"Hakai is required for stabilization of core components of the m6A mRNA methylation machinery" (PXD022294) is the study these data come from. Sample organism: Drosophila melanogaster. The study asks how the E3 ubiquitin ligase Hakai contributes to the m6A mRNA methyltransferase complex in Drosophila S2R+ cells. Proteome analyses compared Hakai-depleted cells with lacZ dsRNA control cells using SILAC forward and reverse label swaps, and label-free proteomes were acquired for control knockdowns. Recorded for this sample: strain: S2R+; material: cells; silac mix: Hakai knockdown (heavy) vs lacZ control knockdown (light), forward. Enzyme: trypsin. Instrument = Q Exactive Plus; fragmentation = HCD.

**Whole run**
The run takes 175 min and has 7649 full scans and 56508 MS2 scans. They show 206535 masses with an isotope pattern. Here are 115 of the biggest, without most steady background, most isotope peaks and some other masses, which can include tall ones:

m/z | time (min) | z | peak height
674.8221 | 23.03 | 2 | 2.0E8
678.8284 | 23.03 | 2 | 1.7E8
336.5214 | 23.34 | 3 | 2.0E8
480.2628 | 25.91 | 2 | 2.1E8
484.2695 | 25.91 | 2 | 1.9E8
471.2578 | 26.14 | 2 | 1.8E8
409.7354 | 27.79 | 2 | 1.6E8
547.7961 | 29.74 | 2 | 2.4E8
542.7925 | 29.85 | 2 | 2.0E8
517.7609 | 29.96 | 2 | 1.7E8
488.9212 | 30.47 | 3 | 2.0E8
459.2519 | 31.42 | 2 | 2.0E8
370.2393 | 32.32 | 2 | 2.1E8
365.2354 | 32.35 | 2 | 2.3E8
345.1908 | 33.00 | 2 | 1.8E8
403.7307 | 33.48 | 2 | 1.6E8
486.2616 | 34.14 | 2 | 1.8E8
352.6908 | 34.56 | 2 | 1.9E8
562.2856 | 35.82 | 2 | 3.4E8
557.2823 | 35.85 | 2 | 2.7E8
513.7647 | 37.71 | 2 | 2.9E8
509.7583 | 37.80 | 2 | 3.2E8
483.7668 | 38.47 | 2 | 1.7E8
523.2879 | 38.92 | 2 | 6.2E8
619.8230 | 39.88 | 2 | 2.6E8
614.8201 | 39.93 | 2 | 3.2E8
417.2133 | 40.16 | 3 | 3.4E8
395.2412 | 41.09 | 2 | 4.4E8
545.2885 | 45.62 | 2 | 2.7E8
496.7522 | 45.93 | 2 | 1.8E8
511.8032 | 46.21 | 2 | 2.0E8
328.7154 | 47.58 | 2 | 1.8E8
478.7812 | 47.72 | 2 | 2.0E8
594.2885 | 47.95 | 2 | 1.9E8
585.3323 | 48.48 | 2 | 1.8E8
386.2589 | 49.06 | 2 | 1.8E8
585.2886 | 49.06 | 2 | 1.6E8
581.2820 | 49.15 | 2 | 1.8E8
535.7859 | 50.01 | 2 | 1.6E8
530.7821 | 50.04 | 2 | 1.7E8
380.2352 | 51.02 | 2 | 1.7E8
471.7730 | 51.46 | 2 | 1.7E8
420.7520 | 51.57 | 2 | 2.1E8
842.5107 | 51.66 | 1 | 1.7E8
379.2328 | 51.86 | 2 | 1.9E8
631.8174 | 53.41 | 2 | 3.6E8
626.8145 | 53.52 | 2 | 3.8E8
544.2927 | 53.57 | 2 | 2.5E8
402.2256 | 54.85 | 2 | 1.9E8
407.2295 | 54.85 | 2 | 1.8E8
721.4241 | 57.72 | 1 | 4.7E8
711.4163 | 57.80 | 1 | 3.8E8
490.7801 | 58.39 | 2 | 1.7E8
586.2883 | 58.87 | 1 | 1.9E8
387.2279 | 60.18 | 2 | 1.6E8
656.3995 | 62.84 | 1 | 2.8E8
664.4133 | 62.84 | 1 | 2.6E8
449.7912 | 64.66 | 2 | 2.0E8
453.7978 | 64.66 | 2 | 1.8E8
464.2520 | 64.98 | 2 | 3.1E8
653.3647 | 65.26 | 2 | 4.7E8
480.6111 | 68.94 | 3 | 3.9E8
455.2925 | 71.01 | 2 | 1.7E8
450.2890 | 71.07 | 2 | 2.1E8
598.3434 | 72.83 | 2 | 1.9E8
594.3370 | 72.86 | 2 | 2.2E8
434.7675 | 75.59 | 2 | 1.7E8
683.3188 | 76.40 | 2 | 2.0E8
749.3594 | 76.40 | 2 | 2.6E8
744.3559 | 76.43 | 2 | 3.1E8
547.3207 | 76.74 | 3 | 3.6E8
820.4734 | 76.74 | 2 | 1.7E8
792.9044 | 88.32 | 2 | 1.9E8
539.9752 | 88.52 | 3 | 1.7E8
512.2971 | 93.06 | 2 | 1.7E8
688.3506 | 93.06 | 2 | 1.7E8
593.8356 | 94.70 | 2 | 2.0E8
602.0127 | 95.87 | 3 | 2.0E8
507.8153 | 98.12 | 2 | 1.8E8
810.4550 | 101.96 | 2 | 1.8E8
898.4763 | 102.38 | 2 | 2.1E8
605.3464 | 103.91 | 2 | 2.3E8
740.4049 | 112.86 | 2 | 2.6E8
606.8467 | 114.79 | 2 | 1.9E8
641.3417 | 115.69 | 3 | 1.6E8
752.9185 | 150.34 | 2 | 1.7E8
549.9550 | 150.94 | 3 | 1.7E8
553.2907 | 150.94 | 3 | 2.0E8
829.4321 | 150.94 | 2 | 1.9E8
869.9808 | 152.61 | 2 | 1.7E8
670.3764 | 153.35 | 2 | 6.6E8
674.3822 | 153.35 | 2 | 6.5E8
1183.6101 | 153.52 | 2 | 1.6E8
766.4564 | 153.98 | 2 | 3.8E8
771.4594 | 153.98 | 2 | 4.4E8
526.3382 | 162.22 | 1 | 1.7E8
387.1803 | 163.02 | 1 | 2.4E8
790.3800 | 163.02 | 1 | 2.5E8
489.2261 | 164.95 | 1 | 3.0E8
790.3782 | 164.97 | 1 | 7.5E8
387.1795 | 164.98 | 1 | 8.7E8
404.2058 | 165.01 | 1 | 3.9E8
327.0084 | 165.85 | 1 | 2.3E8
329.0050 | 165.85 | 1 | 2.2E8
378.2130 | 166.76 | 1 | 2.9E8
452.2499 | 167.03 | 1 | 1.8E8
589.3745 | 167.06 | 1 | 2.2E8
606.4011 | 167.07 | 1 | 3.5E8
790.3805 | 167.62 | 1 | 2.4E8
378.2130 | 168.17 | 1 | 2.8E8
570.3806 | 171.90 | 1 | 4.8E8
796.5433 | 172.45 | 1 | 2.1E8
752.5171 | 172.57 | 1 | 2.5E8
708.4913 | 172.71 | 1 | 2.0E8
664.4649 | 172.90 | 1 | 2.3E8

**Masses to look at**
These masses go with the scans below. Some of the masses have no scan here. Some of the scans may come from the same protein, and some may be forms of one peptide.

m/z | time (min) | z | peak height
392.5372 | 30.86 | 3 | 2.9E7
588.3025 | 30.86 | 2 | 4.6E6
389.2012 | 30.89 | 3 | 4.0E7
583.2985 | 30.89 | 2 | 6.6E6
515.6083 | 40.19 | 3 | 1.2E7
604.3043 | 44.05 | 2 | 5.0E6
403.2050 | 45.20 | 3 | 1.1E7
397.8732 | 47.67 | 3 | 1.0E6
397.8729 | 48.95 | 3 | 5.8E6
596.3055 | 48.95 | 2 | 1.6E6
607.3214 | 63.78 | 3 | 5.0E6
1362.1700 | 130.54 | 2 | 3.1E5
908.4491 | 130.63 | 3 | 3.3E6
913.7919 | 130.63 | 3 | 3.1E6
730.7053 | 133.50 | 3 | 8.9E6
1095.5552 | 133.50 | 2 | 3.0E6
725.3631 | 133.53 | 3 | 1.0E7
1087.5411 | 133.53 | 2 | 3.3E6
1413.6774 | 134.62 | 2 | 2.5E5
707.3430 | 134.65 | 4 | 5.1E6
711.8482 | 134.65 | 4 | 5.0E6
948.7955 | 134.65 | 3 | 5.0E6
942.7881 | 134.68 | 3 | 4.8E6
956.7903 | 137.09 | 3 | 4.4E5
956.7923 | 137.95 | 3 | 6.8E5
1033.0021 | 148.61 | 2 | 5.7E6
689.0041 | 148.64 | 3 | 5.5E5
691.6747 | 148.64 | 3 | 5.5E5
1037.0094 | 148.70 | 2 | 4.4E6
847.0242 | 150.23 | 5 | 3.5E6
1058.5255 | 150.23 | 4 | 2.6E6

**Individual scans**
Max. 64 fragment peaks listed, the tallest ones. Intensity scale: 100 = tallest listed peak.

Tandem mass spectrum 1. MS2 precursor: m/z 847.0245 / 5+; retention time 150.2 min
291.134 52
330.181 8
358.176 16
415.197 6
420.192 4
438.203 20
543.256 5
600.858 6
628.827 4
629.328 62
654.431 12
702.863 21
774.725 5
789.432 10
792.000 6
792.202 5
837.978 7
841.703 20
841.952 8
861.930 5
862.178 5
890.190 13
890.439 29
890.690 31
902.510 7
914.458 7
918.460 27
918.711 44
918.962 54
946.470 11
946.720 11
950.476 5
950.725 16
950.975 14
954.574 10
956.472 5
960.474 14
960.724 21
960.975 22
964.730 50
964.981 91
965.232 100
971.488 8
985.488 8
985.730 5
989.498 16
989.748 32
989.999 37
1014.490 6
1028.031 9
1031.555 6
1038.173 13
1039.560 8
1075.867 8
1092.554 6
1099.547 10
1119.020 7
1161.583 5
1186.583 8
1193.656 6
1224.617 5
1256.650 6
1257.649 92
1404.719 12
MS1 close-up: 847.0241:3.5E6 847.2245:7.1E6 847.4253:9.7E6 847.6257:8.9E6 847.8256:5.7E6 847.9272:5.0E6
Hits:
1) EFVGQINFAIASKDDFQHELNEYGYDFVGDKPVVLAR - 90%
From: Protein disulfide-isomerase (ERp60, Q3YMU0)
Assigned peaks: {"b3-H2O": 358.176, "b4-H2O": 415.197, "b5-H2O": 543.256, "y11 2+": 600.858, "y6": 654.431, "y9": 954.574, "y17 2+": 971.488, "y25 3+": 985.488, "y26 3+": 1014.490, "y18 2+": 1028.031, "y27 3+": 1038.173, "y28 3+": 1075.867, "y19 2+": 1092.554, "y29 3+": 1099.547, "y31 3+": 1186.583}

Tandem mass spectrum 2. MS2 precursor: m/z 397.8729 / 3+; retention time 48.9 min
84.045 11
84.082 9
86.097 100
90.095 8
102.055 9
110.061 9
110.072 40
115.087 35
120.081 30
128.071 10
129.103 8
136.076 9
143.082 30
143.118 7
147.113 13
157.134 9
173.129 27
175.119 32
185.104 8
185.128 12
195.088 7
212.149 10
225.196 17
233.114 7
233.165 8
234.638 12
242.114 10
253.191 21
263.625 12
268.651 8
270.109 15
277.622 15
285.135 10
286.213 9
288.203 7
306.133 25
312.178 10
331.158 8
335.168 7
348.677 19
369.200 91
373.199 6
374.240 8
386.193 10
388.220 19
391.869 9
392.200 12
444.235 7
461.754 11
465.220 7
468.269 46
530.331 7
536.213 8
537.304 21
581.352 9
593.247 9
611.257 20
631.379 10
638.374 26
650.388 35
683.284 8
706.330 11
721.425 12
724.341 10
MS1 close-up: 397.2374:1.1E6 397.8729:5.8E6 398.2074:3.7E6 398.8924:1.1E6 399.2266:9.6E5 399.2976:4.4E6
Hits:
1) (+26)-ENFHGLVGHR - 85%
From: Protein disulfide-isomerase (ERp60, Q3YMU0)
Assigned peaks: {"E-H2O immonium": 84.045, "L/I immonium": 86.097, "E immonium": 102.055, "H immonium": 110.072, "F immonium": 120.081, "a1": 128.071, "y1": 175.119, "y3 2+": 185.104, "int(HG)": 195.088, "y4 2+": 234.638, "a2": 242.114, "b2": 270.109, "b4 2+": 277.622, "int(FH)": 285.135, "b5 2+": 306.133, "y2": 312.178, "y3": 369.200, "y7 2+": 388.220, "parent-H2O 3+": 391.869, "parent-NH3 3+": 392.200, "y8 2+": 461.754, "y4": 468.269, "y5": 581.352, "b5-H2O": 593.247, "b5": 611.257, "y6": 638.374, "b6-H2O": 706.330, "b6": 724.341}

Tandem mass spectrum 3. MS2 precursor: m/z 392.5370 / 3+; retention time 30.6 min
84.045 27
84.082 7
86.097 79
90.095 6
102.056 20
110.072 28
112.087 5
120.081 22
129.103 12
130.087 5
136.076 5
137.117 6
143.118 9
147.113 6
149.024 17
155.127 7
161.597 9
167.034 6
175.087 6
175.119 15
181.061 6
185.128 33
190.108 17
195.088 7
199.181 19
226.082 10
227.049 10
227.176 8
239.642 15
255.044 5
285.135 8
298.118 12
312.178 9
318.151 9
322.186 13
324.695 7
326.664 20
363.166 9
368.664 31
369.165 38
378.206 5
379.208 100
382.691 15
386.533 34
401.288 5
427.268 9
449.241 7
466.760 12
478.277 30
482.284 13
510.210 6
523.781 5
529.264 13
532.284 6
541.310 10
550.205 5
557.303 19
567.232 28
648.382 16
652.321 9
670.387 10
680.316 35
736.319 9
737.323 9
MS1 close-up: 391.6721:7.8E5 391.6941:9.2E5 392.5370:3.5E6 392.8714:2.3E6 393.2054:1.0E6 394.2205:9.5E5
Hits:
1) ENFHGLVGHR(+10) - 99%
From: Protein disulfide-isomerase (ERp60, Q3YMU0)
Assigned peaks: {"E-H2O immonium": 84.045, "L/I immonium": 86.097, "a1": 102.056, "H immonium": 110.072, "F immonium": 120.081, "y2 2+": 161.597, "y1": 185.128, "y3 2+": 190.108, "int(HG)": 195.088, "b2-H2O": 226.082, "y4 2+": 239.642, "int(FH)": 285.135, "y2": 322.186, "y6 2+": 324.695, "a3": 363.166, "y3": 379.208, "parent-H2O 3+": 386.533, "y8 2+": 466.760, "y4": 478.277, "b4-H2O": 510.210, "y9 2+": 523.781, "b5-H2O": 567.232, "y6": 648.382, "b6-H2O": 680.316}

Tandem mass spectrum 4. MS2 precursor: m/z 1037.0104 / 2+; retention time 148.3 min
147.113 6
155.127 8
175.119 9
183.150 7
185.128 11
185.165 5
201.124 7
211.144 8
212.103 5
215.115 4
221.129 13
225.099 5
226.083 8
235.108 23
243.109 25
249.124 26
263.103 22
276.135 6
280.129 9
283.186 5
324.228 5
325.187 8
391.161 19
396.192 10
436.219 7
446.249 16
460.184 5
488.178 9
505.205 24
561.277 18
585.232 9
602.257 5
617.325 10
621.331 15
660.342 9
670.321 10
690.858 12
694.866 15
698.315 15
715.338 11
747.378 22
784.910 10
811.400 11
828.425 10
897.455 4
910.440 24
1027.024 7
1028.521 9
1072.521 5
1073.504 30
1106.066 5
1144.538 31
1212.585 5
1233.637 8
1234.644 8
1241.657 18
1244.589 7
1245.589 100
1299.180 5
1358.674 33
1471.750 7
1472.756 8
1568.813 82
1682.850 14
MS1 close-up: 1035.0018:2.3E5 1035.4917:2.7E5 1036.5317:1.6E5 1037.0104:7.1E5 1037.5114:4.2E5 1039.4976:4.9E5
Hits:
1) DFQNPLITAYYSVDYQK(+8) - 99%
From: Protein disulfide-isomerase (ERp60, Q3YMU0)
Assigned peaks: {"y1": 155.127, "int(PL-CO)": 183.150, "int(PL)": 211.144, "int(NP)": 212.103, "int(QN-CO)": 215.115, "a2": 235.108, "int(QN)": 243.109, "b2": 263.103, "int(FQ)": 276.135, "y2": 283.186, "int(PLI)": 324.228, "int(NPL)": 325.187, "b3": 391.161, "y3": 446.249, "b4-NH3": 488.178, "b4": 505.205, "y4": 561.277, "b5-NH3": 585.232, "b5": 602.257, "y5": 660.342, "b6-NH3": 698.315, "b6": 715.338, "y6": 747.378, "y13 2+": 784.910, "b7-NH3": 811.400, "b7": 828.425, "y7": 910.440, "y8": 1073.504, "y9": 1144.538, "y10": 1245.589, "y11": 1358.674, "y12": 1471.750, "y12 isotope": 1472.756, "y13": 1568.813, "y14": 1682.850}

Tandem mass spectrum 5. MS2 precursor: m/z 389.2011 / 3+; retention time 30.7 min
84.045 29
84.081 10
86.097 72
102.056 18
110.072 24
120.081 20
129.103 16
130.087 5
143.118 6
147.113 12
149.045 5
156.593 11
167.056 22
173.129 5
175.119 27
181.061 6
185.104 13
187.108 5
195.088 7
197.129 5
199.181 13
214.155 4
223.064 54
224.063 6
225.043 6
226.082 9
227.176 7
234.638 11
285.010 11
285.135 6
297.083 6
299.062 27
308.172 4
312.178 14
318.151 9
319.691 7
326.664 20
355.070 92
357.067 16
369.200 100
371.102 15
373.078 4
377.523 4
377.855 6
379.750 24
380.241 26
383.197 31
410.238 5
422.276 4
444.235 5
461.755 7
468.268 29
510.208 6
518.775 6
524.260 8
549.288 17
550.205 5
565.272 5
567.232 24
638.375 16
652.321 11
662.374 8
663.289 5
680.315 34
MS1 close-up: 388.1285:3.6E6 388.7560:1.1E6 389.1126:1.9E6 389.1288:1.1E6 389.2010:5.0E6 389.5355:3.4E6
Compared with scan 3, the neutral mass is about 10.01 Da lighter. Moved by the same mass, divided by the ion's charge: scan 3's y1 to 175.119, y2 to 312.178, y2 2+ to 156.593, y3 to 369.200, y3 2+ to 185.104.
Hits:
1) ENFHGLVGHR - 99%
From: Protein disulfide-isomerase (ERp60, Q3YMU0)
Assigned peaks: {"E-H2O immonium": 84.045, "L/I immonium": 86.097, "a1": 102.056, "H immonium": 110.072, "F immonium": 120.081, "y2 2+": 156.593, "y1": 175.119, "y3 2+": 185.104, "int(HG)": 195.088, "b2-H2O": 226.082, "y4 2+": 234.638, "int(FH)": 285.135, "y8 3+": 308.172, "y2": 312.178, "y6 2+": 319.691, "y3": 369.200, "parent-H2O 3+": 383.197, "y8 2+": 461.755, "y4": 468.268, "b4-H2O": 510.208, "y9 2+": 518.775, "b5-H2O": 567.232, "y6": 638.375, "b6-H2O": 680.315}

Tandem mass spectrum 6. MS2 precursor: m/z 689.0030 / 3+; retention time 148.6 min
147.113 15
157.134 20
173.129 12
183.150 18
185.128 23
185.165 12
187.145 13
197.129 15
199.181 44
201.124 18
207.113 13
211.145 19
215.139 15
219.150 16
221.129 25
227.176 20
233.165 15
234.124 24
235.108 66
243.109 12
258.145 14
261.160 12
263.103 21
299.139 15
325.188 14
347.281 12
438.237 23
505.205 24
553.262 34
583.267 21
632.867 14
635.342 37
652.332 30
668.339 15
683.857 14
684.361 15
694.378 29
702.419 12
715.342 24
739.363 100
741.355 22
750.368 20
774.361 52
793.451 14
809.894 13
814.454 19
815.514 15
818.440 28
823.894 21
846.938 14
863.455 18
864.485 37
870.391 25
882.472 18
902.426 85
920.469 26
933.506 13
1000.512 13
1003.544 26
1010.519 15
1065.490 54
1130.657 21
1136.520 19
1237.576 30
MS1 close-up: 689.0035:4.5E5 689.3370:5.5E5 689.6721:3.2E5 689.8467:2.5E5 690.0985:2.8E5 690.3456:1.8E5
Against scan 4, this peptide measures about 8.02 Da lighter. Recurring here: scan 4's b2, b4 and b6. Moved by the same mass: scan 4's y1 to 147.113, y3 to 438.237, y4 to 553.262, y5 to 652.332, y6 to 739.363.
Hits:
1) DFQNPLITAYYSVDYQK - 99%
From: Protein disulfide-isomerase (ERp60, Q3YMU0)
Assigned peaks: {"y1": 147.113, "a2": 235.108, "y2-NH3": 258.145, "b2": 263.103, "int(NPL)": 325.188, "y3": 438.237, "b4": 505.205, "y4": 553.262, "y5": 652.332, "b6": 715.342, "y6": 739.363, "y7": 902.426, "b9": 1000.512, "y8": 1065.490, "y9": 1136.520, "y10": 1237.576}

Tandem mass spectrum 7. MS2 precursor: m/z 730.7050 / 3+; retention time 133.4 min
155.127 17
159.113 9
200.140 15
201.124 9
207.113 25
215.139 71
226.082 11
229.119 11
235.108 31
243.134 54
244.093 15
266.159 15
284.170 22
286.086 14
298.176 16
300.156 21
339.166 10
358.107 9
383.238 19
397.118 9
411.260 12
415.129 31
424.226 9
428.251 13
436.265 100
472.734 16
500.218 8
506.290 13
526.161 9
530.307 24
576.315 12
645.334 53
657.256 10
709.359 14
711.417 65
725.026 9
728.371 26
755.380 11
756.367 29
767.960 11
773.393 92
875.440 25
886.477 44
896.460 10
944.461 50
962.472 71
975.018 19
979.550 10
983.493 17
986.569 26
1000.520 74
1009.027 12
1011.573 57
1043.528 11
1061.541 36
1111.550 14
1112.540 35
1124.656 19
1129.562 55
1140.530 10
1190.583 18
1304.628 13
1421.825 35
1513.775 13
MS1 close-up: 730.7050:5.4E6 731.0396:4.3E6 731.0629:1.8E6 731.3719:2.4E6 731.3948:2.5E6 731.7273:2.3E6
Hits:
1) YALK(+8)DEFSVENLQDFVEK(+8) - 99%
From: Protein disulfide-isomerase (ERp60, Q3YMU0)
Assigned peaks: {"y1": 155.127, "int(VE-CO)": 201.124, "a2": 207.113, "int(EN-H2O)": 226.082, "int(VE)": 229.119, "b2": 235.108, "int(EN)": 244.093, "y2-H2O": 266.159, "y2": 284.170, "y3": 383.238, "int(ALK(+8)D)": 436.265, "b8-H2O 2+": 472.734, "y4": 530.307, "y5": 645.334, "b12 2+": 709.359, "parent-NH3 3+": 725.026, "b6": 728.371, "y6-H2O": 755.380, "y6-NH3": 756.367, "y6": 773.393, "b7": 875.440, "y7": 886.477, "b8-H2O": 944.461, "b8": 962.472, "y8-NH3": 983.493, "y8": 1000.520, "b9-H2O": 1043.528, "b9": 1061.541, "y9-H2O": 1111.550, "y9-NH3": 1112.540, "y9": 1129.562, "b10": 1190.583, "b11": 1304.628}

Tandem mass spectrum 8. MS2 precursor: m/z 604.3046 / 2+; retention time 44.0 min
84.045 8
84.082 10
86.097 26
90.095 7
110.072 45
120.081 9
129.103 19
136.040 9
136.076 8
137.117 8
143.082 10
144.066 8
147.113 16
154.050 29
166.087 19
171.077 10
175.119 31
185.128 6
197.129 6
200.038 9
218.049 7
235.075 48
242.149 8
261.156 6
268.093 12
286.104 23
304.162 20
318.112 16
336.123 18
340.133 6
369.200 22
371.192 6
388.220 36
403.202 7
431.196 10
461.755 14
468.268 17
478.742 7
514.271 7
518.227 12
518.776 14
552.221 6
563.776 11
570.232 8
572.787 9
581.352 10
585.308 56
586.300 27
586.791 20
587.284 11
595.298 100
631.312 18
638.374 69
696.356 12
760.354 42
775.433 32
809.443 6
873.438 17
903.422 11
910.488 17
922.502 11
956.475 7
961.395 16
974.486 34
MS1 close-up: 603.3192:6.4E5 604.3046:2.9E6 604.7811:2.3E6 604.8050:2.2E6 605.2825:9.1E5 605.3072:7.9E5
Relative to scan 5, the neutral mass is about 42.01 Da heavier. Recurring here: that scan's y1, y3, y4, y6, y8 2+ and y9 2+.
Hits:
1) (ac)-ENFHGLVGHR - 75%
From: Protein disulfide-isomerase (ERp60, Q3YMU0), if the peptide is right
Assigned peaks: {"E-H2O immonium": 84.045, "L/I immonium": 86.097, "H immonium": 110.072, "F immonium": 120.081, "a1": 144.066, "y1": 175.119, "b2-H2O": 268.093, "b2": 286.104, "y3": 369.200, "y7 2+": 388.220, "y8 2+": 461.755, "y4": 468.268, "y9 2+": 518.776, "b4-H2O": 552.221, "b4": 570.232, "y5": 581.352, "parent-H2O 2+": 595.298, "y6": 638.374, "y7": 775.433, "y8": 922.502}

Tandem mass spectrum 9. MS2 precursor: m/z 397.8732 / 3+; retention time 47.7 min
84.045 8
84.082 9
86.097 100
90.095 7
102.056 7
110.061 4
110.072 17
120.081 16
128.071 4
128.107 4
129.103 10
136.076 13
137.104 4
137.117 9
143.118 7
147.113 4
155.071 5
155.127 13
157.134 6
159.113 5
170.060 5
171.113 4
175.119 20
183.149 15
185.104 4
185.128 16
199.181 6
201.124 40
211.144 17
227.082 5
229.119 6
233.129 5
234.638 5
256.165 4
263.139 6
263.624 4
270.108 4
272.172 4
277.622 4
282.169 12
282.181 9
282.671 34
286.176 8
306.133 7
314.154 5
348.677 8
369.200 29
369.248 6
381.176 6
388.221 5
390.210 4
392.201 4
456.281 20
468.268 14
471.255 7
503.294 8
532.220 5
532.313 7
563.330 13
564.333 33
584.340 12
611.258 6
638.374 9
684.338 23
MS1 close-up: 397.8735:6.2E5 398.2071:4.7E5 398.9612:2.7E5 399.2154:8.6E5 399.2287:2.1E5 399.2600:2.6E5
The same precursor as scan 2. The peaks in common include that scan's b5 2+, y1, y3, y3 2+, y4, y4 2+, y6 and y7 2+.
Hits:
1) (+26)-ENFHGLVGHR - 85%
From: Protein disulfide-isomerase (ERp60, Q3YMU0)
Assigned peaks: {"E-H2O immonium": 84.045, "L/I immonium": 86.097, "E immonium": 102.056, "H immonium": 110.072, "F immonium": 120.081, "a1": 128.071, "int(GL-CO)": 143.118, "int(GL)": 171.113, "y1": 175.119, "y3 2+": 185.104, "y4 2+": 234.638, "b2": 270.108, "b4 2+": 277.622, "b5 2+": 306.133, "y3": 369.200, "y7 2+": 388.221, "parent-NH3 3+": 392.201, "y4": 468.268, "b5": 611.258, "y6": 638.374}

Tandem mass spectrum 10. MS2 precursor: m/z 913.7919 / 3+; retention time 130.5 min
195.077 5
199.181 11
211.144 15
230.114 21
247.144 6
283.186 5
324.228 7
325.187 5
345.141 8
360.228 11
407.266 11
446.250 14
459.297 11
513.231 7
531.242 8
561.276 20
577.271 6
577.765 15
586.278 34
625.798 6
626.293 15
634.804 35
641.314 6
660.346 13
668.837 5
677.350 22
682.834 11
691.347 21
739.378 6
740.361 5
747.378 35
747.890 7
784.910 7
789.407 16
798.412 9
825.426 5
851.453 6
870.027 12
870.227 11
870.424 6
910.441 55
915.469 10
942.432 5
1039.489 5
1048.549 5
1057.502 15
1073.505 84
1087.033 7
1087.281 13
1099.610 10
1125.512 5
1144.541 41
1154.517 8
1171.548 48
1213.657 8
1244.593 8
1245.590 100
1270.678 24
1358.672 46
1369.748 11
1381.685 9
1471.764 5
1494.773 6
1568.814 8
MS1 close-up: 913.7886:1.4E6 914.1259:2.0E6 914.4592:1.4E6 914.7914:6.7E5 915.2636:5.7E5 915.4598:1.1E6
Against scan 4, this peptide measures about 666.35 Da heavier. Recurring here: scan 4's y7, y8, y9, y10, y11, y12, y13 and y13 2+. Moved by the same mass: scan 4's b3 to 1057.502 (b9 here), b4 to 1171.548 (b10 here), b6 to 1381.685 (b12 here), b7 to 1494.773 (b13 here).
Hits:
1) TQDSVK(+8)DFQNPLITAYYSVDYQK(+8) - 99%
From: Protein disulfide-isomerase (ERp60, Q3YMU0)
Assigned peaks: {"int(PL)": 211.144, "b2": 230.114, "y2": 283.186, "int(PLI)": 324.228, "int(NPL)": 325.187, "b3": 345.141, "y3": 446.250, "b5-H2O": 513.231, "b5": 531.242, "y4": 561.276, "b10-H2O 2+": 577.271, "b10-NH3 2+": 577.765, "b10 2+": 586.278, "b11-H2O 2+": 625.798, "b11-NH3 2+": 626.293, "b11 2+": 634.804, "y5": 660.346, "b12-NH3 2+": 682.834, "b12 2+": 691.347, "b13-NH3 2+": 739.378, "y6": 747.378, "b13 2+": 747.890, "y13 2+": 784.910, "b14-H2O 2+": 789.407, "b14 2+": 798.412, "b15-NH3 2+": 825.426, "y7": 910.441, "b16 2+": 915.469, "b9-H2O": 1039.489, "b9": 1057.502, "y8": 1073.505, "y9": 1144.541, "b10-NH3": 1154.517, "b10": 1171.548, "y10": 1245.590, "y11": 1358.672, "b12": 1381.685, "y12": 1471.764, "b13": 1494.773, "y13": 1568.814}

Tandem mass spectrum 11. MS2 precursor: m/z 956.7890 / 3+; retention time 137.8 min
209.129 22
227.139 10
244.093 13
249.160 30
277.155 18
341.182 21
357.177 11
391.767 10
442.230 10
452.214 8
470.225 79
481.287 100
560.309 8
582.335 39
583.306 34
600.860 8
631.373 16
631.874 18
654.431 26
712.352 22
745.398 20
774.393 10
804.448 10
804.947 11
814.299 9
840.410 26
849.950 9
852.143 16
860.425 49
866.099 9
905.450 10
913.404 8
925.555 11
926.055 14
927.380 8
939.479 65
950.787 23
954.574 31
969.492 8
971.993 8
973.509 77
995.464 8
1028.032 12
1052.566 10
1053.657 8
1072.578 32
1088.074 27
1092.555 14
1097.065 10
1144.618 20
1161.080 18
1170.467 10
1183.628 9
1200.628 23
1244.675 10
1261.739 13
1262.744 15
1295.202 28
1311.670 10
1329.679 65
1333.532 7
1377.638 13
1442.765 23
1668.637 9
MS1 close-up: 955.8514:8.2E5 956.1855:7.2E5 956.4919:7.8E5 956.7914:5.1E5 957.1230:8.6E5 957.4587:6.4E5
Hits: unassigned

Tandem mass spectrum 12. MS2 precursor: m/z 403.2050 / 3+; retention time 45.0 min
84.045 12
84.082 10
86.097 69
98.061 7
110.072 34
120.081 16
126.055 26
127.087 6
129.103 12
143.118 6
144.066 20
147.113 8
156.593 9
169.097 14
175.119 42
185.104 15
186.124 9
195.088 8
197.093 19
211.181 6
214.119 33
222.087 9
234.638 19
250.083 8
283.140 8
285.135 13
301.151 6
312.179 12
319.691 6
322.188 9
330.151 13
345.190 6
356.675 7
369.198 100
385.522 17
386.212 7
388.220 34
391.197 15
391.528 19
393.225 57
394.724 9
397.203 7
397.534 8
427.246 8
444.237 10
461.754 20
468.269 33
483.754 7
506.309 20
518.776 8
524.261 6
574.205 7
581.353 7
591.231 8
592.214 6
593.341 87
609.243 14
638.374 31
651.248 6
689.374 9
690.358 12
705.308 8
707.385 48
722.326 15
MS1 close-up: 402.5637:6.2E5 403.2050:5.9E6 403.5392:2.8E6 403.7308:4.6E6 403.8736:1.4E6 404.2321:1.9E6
Relative to scan 5, this peptide measures about 42.01 Da heavier. Shared peaks include scan 5's y3, y3 2+, y4, y4 2+, y6, y6 2+, y8 2+ and y9 2+.
Hits:
1) (ac)-ENFHGLVGHR - 90%
From: Protein disulfide-isomerase (ERp60, Q3YMU0)
Assigned peaks: {"E-H2O immonium": 84.045, "L/I immonium": 86.097, "H immonium": 110.072, "F immonium": 120.081, "a1": 144.066, "y2 2+": 156.593, "y1": 175.119, "y3 2+": 185.104, "int(HG)": 195.088, "y4 2+": 234.638, "int(FH)": 285.135, "y2": 312.179, "y6 2+": 319.691, "y3": 369.198, "y7 2+": 388.220, "parent-H2O 3+": 397.203, "parent-H2O 3+ isotope": 397.534, "y8 2+": 461.754, "y4": 468.269, "y9 2+": 518.776, "y5": 581.353, "b5-H2O": 609.243, "y6": 638.374, "b6-H2O": 722.326}

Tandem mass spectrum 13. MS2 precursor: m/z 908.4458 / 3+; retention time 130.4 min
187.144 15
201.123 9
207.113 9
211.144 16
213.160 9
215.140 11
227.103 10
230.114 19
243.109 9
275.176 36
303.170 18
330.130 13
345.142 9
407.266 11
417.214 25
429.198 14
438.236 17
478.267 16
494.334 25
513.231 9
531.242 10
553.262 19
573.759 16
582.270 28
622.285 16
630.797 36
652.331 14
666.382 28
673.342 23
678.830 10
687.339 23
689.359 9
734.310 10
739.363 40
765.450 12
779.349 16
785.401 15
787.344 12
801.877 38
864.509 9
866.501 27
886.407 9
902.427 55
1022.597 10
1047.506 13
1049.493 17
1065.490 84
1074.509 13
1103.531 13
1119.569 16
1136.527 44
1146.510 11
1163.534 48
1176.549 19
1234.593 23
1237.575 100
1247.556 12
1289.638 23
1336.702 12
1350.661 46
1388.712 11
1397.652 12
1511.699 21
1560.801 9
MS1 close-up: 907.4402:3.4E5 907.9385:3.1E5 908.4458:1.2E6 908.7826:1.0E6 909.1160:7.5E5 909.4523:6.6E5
Relative to scan 10, this peptide measures about 16.04 Da lighter. The peaks in common include scan 10's b2, b3 and b5.
Hits:
1) TQDSVKDFQNPLITAYYSVDYQK - 99%
From: Protein disulfide-isomerase (ERp60, Q3YMU0)
Assigned peaks: {"int(IT-CO)": 187.144, "int(PL)": 211.144, "int(IT)": 215.140, "b2": 230.114, "int(QN)": 243.109, "b3": 345.142, "y3": 438.236, "b5-H2O": 513.231, "b5": 531.242, "y4": 553.262, "b10-NH3 2+": 573.759, "b10 2+": 582.270, "b11-NH3 2+": 622.285, "b11 2+": 630.797, "y5": 652.331, "b12-NH3 2+": 678.830, "b12 2+": 687.339, "y6": 739.363, "b14-H2O 2+": 785.401, "y7": 902.427, "b9": 1049.493, "y8": 1065.490, "y9": 1136.527, "b10-NH3": 1146.510, "b10": 1163.534, "y10": 1237.575, "y11": 1350.661, "y13": 1560.801}

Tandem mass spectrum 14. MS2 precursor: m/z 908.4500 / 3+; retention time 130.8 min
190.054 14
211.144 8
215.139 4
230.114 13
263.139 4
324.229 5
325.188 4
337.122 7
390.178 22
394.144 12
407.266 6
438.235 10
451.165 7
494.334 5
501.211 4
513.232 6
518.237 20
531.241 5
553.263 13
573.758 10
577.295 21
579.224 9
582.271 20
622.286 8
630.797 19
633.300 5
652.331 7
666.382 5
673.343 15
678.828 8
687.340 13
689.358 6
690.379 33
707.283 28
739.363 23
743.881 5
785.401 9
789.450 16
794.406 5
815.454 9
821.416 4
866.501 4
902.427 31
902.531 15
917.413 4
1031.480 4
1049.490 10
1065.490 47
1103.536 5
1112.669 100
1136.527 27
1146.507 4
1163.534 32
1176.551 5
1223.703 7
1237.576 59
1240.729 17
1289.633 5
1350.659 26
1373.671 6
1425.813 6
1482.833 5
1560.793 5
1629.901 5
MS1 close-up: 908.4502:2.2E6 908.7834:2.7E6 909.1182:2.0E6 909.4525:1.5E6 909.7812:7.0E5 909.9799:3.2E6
The same precursor as scan 13 and at about the same time. Recurring here: scan 13's y5, y6, y7, y8, y9, y10, y11 and y13.
Hits:
1) TQDSVKDFQNPLITAYYSVDYQK - 99%
From: Protein disulfide-isomerase (ERp60, Q3YMU0)
Assigned peaks: {"int(PL)": 211.144, "int(IT)": 215.139, "b2": 230.114, "int(PLI)": 324.229, "int(NPL)": 325.188, "int(FQN)": 390.178, "y3": 438.235, "b5-H2O": 513.232, "b5": 531.241, "y4": 553.263, "b10-NH3 2+": 573.758, "b10 2+": 582.271, "b11-NH3 2+": 622.286, "b11 2+": 630.797, "y5": 652.331, "b12-NH3 2+": 678.828, "b12 2+": 687.340, "y6": 739.363, "b13 2+": 743.881, "b14-H2O 2+": 785.401, "b14 2+": 794.406, "b15-NH3 2+": 821.416, "y7": 902.427, "b9-H2O": 1031.480, "b9": 1049.490, "y8": 1065.490, "y9": 1136.527, "b10-NH3": 1146.507, "b10": 1163.534, "y10": 1237.576, "y11": 1350.659, "b12": 1373.671, "y13": 1560.793}

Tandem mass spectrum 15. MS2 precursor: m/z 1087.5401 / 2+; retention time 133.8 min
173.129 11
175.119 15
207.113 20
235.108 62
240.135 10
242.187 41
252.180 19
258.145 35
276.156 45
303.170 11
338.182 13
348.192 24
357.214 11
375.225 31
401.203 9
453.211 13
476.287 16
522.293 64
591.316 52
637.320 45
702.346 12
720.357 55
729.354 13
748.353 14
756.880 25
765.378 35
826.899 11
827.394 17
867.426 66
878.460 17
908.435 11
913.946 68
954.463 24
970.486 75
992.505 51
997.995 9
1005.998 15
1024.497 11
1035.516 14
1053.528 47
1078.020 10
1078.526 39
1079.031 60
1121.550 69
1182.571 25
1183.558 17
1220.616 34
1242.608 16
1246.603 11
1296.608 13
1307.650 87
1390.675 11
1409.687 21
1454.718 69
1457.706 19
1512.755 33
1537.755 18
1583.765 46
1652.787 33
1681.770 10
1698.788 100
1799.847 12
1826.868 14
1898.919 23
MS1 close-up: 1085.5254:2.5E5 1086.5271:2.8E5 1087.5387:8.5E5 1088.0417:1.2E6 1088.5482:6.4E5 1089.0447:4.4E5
Hits:
1) YALKDEFSVENLQDFVEK - 99%
From: Protein disulfide-isomerase (ERp60, Q3YMU0)
Assigned peaks: {"a2": 207.113, "b2": 235.108, "int(LK)": 242.187, "y2-H2O": 258.145, "y2": 276.156, "b3": 348.192, "y3-H2O": 357.214, "y3": 375.225, "b4": 476.287, "y4": 522.293, "b5": 591.316, "y5": 637.320, "b6-H2O": 702.346, "b6": 720.357, "y6-NH3": 748.353, "y6": 765.378, "b14 2+": 826.899, "b14 2+ isotope": 827.394, "b7": 867.426, "y7": 878.460, "y15 2+": 913.946, "b8": 954.463, "y16 2+": 970.486, "y8": 992.505, "y17 2+": 1005.998, "b9-H2O": 1035.516, "b9": 1053.528, "parent-H2O 2+": 1078.526, "parent-NH3 2+": 1079.031, "y9": 1121.550, "b10": 1182.571, "y10": 1220.616, "b11": 1296.608, "y11": 1307.650, "b12": 1409.687, "y12": 1454.718, "b13": 1537.755, "y13": 1583.765, "b14": 1652.787, "y14-NH3": 1681.770, "y14": 1698.788, "b15": 1799.847, "y15": 1826.868, "b16": 1898.919}

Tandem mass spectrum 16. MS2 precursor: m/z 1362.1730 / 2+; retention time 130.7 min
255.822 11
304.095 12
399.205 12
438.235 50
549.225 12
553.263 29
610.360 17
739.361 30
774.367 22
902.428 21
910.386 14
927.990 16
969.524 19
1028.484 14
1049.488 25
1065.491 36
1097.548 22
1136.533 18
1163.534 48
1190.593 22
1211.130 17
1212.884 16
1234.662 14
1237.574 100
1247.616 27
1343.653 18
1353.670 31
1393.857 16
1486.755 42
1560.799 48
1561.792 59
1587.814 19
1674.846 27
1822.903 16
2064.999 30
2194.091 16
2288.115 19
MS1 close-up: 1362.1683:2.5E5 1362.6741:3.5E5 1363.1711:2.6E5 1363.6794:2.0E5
The same neutral mass as scan 14, in a different charge state and at about the same time. Shared peaks include that scan's y3, y4, y6, y7, y8, y9, y10 and y13.
Hits:
1) TQDSVKDFQNPLITAYYSVDYQK - 99%
From: Protein disulfide-isomerase (ERp60, Q3YMU0)
Assigned peaks: {"y3": 438.235, "y4": 553.263, "y6": 739.361, "b7": 774.367, "y7": 902.428, "b9": 1049.488, "y8": 1065.491, "y9": 1136.533, "b10": 1163.534, "y10": 1237.574, "y21 2+": 1247.616, "parent-NH3 2+": 1353.670, "b13": 1486.755, "y13": 1560.799, "y13 isotope": 1561.792, "b14": 1587.814, "y14": 1674.846, "y17": 2064.999}

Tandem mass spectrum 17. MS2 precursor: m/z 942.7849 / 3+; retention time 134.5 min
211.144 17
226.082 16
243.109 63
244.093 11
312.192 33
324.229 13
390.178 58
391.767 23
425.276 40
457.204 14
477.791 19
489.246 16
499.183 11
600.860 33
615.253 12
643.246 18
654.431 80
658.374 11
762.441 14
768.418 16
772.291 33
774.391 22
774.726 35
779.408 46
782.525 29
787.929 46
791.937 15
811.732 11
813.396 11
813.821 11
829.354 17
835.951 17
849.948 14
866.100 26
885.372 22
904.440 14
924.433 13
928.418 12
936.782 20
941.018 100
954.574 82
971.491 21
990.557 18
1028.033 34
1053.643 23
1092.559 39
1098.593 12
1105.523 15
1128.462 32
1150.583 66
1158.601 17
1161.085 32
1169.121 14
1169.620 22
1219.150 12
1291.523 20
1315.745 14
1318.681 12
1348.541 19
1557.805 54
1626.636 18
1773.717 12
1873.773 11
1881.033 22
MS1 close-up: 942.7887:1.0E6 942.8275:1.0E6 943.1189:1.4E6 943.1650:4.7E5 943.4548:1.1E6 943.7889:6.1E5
Relative to scan 1, this peptide measures about 1404.75 Da lighter. Shared peaks include scan 1's y6, y9, y11 2+, y17 2+, y18 2+ and y19 2+.
Hits:
1) DDFQHELNEYGYDFVGDKPVVLAR - 99%
From: Protein disulfide-isomerase (ERp60, Q3YMU0)
Assigned peaks: {"int(NE-H2O)": 226.082, "int(NE)": 244.093, "y7 2+": 391.767, "y9 2+": 477.791, "int(YGYD)": 499.183, "y11 2+": 600.860, "a5": 615.253, "b5": 643.246, "y6": 654.431, "y12 2+": 658.374, "y14 2+": 768.418, "b6": 772.291, "y7": 782.525, "b13 2+": 813.821, "y15 2+": 849.948, "y22 3+": 866.100, "b7": 885.372, "y23 3+": 904.440, "parent-H2O 3+": 936.782, "y9": 954.574, "y17 2+": 971.491, "y18 2+": 1028.033, "y10": 1053.643, "y19 2+": 1092.559, "b9": 1128.462, "y20 2+": 1161.085, "b10": 1291.523, "y12": 1315.745, "b11": 1348.541, "b13": 1626.636, "b14": 1773.717}

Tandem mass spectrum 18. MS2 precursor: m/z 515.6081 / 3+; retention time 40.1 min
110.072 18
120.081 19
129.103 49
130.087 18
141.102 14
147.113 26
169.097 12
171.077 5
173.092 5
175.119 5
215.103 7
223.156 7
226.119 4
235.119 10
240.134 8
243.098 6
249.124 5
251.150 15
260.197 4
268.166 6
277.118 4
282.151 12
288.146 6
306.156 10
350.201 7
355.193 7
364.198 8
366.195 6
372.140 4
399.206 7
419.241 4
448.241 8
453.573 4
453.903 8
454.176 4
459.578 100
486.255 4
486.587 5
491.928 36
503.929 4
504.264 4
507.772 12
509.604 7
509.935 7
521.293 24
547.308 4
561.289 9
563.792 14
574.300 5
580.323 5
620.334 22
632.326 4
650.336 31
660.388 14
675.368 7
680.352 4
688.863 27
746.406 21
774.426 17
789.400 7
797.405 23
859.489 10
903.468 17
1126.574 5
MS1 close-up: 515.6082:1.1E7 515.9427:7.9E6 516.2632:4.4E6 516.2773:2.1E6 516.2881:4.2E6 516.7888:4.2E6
Hits:
1) APHLSNKFESSSIK - 99%
From: Protein disulfide-isomerase (ERp60, Q3YMU0)
Assigned peaks: {"H immonium": 110.072, "F immonium": 120.081, "y1-H2O": 129.103, "y1-NH3": 130.087, "a2": 141.102, "y1": 147.113, "b2": 169.097, "int(HL-CO)": 223.156, "int(PH)": 235.119, "int(FE-CO)": 249.124, "int(HL)": 251.150, "y2": 260.197, "int(FE)": 277.118, "b3-H2O": 288.146, "b3": 306.156, "b7-NH3 2+": 366.195, "y7 2+": 399.206, "b4": 419.241, "b8 2+": 448.241, "y12 3+": 459.578, "y13 3+": 491.928, "y5-NH3": 504.264, "parent-H2O 3+": 509.604, "parent-NH3 3+": 509.935, "y5": 521.293, "y10 2+": 563.792, "y11 2+": 620.334, "y6-H2O": 632.326, "y6": 650.336, "y12-NH3 2+": 680.352, "y12 2+": 688.863, "y7": 797.405, "y10": 1126.574}

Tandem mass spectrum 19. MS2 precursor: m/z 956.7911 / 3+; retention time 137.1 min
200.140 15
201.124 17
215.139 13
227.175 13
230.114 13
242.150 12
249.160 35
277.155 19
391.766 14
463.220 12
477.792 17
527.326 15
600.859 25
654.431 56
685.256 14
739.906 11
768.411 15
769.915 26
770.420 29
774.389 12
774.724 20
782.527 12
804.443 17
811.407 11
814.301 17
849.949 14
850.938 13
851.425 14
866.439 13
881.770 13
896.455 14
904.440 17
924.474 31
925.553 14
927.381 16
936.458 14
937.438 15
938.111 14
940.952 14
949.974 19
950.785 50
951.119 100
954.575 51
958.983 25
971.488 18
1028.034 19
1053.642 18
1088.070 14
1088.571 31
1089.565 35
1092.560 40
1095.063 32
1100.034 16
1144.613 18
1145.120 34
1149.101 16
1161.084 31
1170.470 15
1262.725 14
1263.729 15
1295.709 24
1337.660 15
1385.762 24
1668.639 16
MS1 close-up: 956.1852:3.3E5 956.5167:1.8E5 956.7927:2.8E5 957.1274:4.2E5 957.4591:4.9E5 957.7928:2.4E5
Hits:
1) (ac)-DDFQHELNEYGYDFVGDKPVVLAR - 35%
From: Protein disulfide-isomerase (ERp60, Q3YMU0), if the peptide is right
Assigned peaks: {"y7 2+": 391.766, "y9 2+": 477.792, "y10 2+": 527.326, "y11 2+": 600.859, "y6": 654.431, "b5": 685.256, "y13 2+": 739.906, "y14 2+": 768.411, "y7": 782.527, "b6": 814.301, "y15 2+": 849.949, "y23 3+": 904.440, "b7": 927.381, "parent-H2O 3+": 950.785, "parent-NH3 3+": 951.119, "y9": 954.575, "y17 2+": 971.488, "y18 2+": 1028.034, "y10": 1053.642, "y19 2+": 1092.560, "y20 2+": 1161.084, "b9": 1170.470, "b13": 1668.639}

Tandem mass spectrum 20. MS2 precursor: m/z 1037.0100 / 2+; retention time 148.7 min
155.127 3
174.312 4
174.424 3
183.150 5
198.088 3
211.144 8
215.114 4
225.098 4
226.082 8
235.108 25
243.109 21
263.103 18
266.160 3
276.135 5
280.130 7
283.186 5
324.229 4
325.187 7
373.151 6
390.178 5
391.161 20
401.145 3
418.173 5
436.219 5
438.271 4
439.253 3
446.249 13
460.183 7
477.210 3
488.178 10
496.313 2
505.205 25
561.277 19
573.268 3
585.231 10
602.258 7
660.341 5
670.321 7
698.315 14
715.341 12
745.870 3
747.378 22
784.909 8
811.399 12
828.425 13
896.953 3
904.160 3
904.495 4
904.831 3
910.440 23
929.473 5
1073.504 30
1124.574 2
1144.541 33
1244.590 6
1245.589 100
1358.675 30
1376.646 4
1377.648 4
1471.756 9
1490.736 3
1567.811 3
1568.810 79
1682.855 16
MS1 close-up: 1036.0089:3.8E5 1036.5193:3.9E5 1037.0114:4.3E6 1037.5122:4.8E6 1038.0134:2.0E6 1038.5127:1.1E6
Same precursor as scan 4 and at about the same time. Shared peaks include scan 4's y8, y9, y10, y11, y12, y13, y13 2+ and y14.
Hits:
1) DFQNPLITAYYSVDYQK(+8) - 99%
From: Protein disulfide-isomerase (ERp60, Q3YMU0)
Assigned peaks: {"y1": 155.127, "int(PL-CO)": 183.150, "int(PL)": 211.144, "int(QN-CO)": 215.114, "a2": 235.108, "int(QN)": 243.109, "b2": 263.103, "y2-NH3": 266.160, "int(FQ)": 276.135, "y2": 283.186, "int(PLI)": 324.229, "int(NPL)": 325.187, "b3-H2O": 373.151, "int(FQN)": 390.178, "b3": 391.161, "int(NPLI)": 438.271, "y3": 446.249, "a4": 477.210, "b4-NH3": 488.178, "int(PLITA)": 496.313, "b4": 505.205, "y4": 561.277, "b5-NH3": 585.231, "b5": 602.258, "y5": 660.341, "b6-NH3": 698.315, "b6": 715.341, "y6": 747.378, "y13 2+": 784.909, "b7-NH3": 811.399, "b7": 828.425, "y15-H2O 2+": 896.953, "y7": 910.440, "b8": 929.473, "y8": 1073.504, "y9": 1144.541, "y10": 1245.589, "y11": 1358.675, "y12": 1471.756, "y13": 1568.810, "y14": 1682.855}

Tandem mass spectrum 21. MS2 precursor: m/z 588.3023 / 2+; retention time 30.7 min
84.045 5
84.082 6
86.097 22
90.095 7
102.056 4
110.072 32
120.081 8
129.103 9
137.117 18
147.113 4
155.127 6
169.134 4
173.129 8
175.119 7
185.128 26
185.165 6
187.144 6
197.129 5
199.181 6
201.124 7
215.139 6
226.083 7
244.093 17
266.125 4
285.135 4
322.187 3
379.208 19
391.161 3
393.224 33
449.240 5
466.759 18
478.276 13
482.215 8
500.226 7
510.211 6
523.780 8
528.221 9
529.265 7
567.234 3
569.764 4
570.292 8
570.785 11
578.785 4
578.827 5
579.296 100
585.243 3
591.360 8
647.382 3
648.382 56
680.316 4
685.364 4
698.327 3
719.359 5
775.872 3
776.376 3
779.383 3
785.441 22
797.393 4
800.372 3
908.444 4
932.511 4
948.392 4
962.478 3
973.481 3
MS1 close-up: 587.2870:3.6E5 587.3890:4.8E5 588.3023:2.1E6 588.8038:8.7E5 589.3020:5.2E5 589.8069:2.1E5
The same neutral mass as scan 3, at another charge and at about the same time. The peaks in common include that scan's y1, y2, y3, y4, y6, y8 2+ and y9 2+.
Hits:
1) ENFHGLVGHR(+10) - 99%
From: Protein disulfide-isomerase (ERp60, Q3YMU0)
Assigned peaks: {"E-H2O immonium": 84.045, "L/I immonium": 86.097, "a1": 102.056, "H immonium": 110.072, "F immonium": 120.081, "y1": 185.128, "b2-H2O": 226.083, "b2": 244.093, "int(FH)": 285.135, "y2": 322.187, "y3": 379.208, "b3": 391.161, "y7 2+": 393.224, "y8 2+": 466.759, "y4": 478.276, "a4": 500.226, "b4-H2O": 510.211, "y9 2+": 523.780, "b4": 528.221, "b5-H2O": 567.234, "parent-H2O 2+": 579.296, "b5": 585.243, "y5": 591.360, "y6": 648.382, "b6-H2O": 680.316, "b6": 698.327, "b7-H2O": 779.383, "y7": 785.441, "b7": 797.393, "y8": 932.511}

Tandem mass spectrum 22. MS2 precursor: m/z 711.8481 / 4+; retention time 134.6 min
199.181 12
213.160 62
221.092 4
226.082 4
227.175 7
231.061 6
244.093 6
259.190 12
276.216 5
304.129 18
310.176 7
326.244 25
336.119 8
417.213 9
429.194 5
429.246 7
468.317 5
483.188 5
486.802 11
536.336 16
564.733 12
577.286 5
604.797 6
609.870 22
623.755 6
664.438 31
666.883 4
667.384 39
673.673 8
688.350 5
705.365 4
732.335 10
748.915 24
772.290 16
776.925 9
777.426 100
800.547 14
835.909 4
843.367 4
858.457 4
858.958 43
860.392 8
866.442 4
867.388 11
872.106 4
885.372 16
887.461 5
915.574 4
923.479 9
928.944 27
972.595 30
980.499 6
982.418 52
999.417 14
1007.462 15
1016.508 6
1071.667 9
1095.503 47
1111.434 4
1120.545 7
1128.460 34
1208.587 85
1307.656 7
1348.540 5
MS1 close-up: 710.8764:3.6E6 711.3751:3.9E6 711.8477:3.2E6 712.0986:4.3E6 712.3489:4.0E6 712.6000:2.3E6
Relative to scan 17, this peptide measures about 18.03 Da heavier. The peaks in common include that scan's b6, b7, b9 and b11. Shifted by that mass, divided by the ion's charge: that scan's y7 to 800.547, y9 to 972.595, y9 2+ to 486.802, y10 to 1071.667, y11 2+ to 609.870.
Hits:
1) DDFQHELNEYGYDFVGDK(+8)PVVLAR(+10) - 99%
From: Protein disulfide-isomerase (ERp60, Q3YMU0)
Assigned peaks: {"int(VL)": 213.160, "int(YG)": 221.092, "int(NE-H2O)": 226.082, "b2": 231.061, "int(NE)": 244.093, "int(GYD)": 336.119, "y4": 468.317, "int(GYDF)": 483.188, "y9 2+": 486.802, "y10 2+": 536.336, "b9 2+": 564.733, "y11 2+": 609.870, "y6": 664.438, "y12 2+": 667.384, "y13 2+": 748.915, "b6": 772.290, "y14 2+": 777.426, "y7": 800.547, "y15 2+": 858.958, "y22 3+": 872.106, "b7": 885.372, "y8": 915.574, "y16 2+": 923.479, "y9": 972.595, "y17 2+": 980.499, "b8": 999.417, "y10": 1071.667, "b9-NH3": 1111.434, "b9": 1128.460, "y22 2+": 1307.656, "b11": 1348.540}

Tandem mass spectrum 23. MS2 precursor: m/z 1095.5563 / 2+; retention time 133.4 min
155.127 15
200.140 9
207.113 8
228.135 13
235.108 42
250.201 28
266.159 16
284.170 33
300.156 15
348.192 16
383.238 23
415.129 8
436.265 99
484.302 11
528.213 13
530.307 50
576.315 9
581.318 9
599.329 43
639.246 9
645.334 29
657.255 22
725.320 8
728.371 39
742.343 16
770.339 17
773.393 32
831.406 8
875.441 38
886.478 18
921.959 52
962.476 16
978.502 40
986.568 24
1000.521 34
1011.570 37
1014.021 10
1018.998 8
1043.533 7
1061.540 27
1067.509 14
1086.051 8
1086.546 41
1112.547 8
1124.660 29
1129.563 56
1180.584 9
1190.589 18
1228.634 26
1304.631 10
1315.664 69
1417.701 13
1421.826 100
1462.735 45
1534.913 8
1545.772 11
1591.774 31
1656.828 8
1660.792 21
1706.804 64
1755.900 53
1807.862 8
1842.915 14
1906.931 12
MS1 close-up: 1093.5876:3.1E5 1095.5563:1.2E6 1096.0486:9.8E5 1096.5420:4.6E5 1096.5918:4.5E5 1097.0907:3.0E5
Same neutral mass as scan 7, at another charge and at about the same time. The peaks in common include scan 7's y2, y3, y4, y5, y6, y7, y8 and y9.
Hits:
1) YALK(+8)DEFSVENLQDFVEK(+8) - 99%
From: Protein disulfide-isomerase (ERp60, Q3YMU0)
Assigned peaks: {"y1": 155.127, "int(NL-CO)": 200.140, "a2": 207.113, "int(NL)": 228.135, "b2": 235.108, "int(LK(+8))": 250.201, "y2-H2O": 266.159, "y2": 284.170, "b3": 348.192, "y3": 383.238, "int(ALK(+8)D)": 436.265, "b4": 484.302, "y4": 530.307, "b5-H2O": 581.318, "b5": 599.329, "y5": 645.334, "b6": 728.371, "y6": 773.393, "b7": 875.441, "y7": 886.478, "y15 2+": 921.959, "b8": 962.476, "y16 2+": 978.502, "y8": 1000.521, "y17 2+": 1014.021, "b9-H2O": 1043.533, "b9": 1061.540, "parent-H2O 2+": 1086.546, "y9-NH3": 1112.547, "y9": 1129.563, "b10": 1190.589, "y10": 1228.634, "b11": 1304.631, "y11": 1315.664, "b12": 1417.701, "y12": 1462.735, "b13": 1545.772, "y13": 1591.774, "b14": 1660.792, "y14": 1706.804, "b15": 1807.862, "y15": 1842.915, "b16": 1906.931}

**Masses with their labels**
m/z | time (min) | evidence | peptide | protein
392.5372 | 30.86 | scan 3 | ENFHGLVGHR(+10) | ERp60
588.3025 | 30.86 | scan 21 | ENFHGLVGHR(+10) | ERp60
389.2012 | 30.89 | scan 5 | ENFHGLVGHR | ERp60
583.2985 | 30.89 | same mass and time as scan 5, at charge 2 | ENFHGLVGHR | ERp60
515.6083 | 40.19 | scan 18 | APHLSNKFESSSIK | ERp60
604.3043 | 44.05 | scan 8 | (ac)-ENFHGLVGHR (uncertain) | ERp60, if the peptide is right
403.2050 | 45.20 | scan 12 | (ac)-ENFHGLVGHR | ERp60
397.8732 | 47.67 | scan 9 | (+26)-ENFHGLVGHR | ERp60
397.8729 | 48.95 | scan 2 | (+26)-ENFHGLVGHR | ERp60
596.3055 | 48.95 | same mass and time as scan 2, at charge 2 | (+26)-ENFHGLVGHR | ERp60
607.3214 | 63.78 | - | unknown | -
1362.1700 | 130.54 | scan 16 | TQDSVKDFQNPLITAYYSVDYQK | ERp60
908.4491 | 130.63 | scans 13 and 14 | TQDSVKDFQNPLITAYYSVDYQK | ERp60
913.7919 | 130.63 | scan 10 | TQDSVK(+8)DFQNPLITAYYSVDYQK(+8) | ERp60
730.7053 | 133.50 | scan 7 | YALK(+8)DEFSVENLQDFVEK(+8) | ERp60
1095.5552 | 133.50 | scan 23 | YALK(+8)DEFSVENLQDFVEK(+8) | ERp60
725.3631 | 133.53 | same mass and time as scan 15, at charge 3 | YALKDEFSVENLQDFVEK | ERp60
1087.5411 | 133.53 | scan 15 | YALKDEFSVENLQDFVEK | ERp60
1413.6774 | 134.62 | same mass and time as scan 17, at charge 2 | DDFQHELNEYGYDFVGDKPVVLAR | ERp60
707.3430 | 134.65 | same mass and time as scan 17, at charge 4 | DDFQHELNEYGYDFVGDKPVVLAR | ERp60
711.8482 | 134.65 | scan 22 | DDFQHELNEYGYDFVGDK(+8)PVVLAR(+10) | ERp60
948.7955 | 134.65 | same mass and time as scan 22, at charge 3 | DDFQHELNEYGYDFVGDK(+8)PVVLAR(+10) | ERp60
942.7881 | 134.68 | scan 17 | DDFQHELNEYGYDFVGDKPVVLAR | ERp60
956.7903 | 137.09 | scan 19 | (ac)-DDFQHELNEYGYDFVGDKPVVLAR (only a guess) | ERp60, if the peptide is right
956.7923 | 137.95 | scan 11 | unknown | -
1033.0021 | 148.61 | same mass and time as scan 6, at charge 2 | DFQNPLITAYYSVDYQK | ERp60
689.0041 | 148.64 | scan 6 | DFQNPLITAYYSVDYQK | ERp60
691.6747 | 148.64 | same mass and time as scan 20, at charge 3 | DFQNPLITAYYSVDYQK(+8) | ERp60
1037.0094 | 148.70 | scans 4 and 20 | DFQNPLITAYYSVDYQK(+8) | ERp60
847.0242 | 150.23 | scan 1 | EFVGQINFAIASKDDFQHELNEYGYDFVGDKPVVLAR | ERp60
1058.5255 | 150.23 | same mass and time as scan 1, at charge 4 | EFVGQINFAIASKDDFQHELNEYGYDFVGDKPVVLAR | ERp60

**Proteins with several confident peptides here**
- Scans 1, 2, 3, 4, 5, 6, 7, 9, 10, 12, 13, 14, 15, 16, 17, 18, 20, 21, 22 and 23: 7 peptides of Protein disulfide-isomerase (ERp60, Q3YMU0). These scans cover residues 205-218, 233-265, 283-319 and 326-343 of its 489 residues. Scans 8 and 19 may belong here too.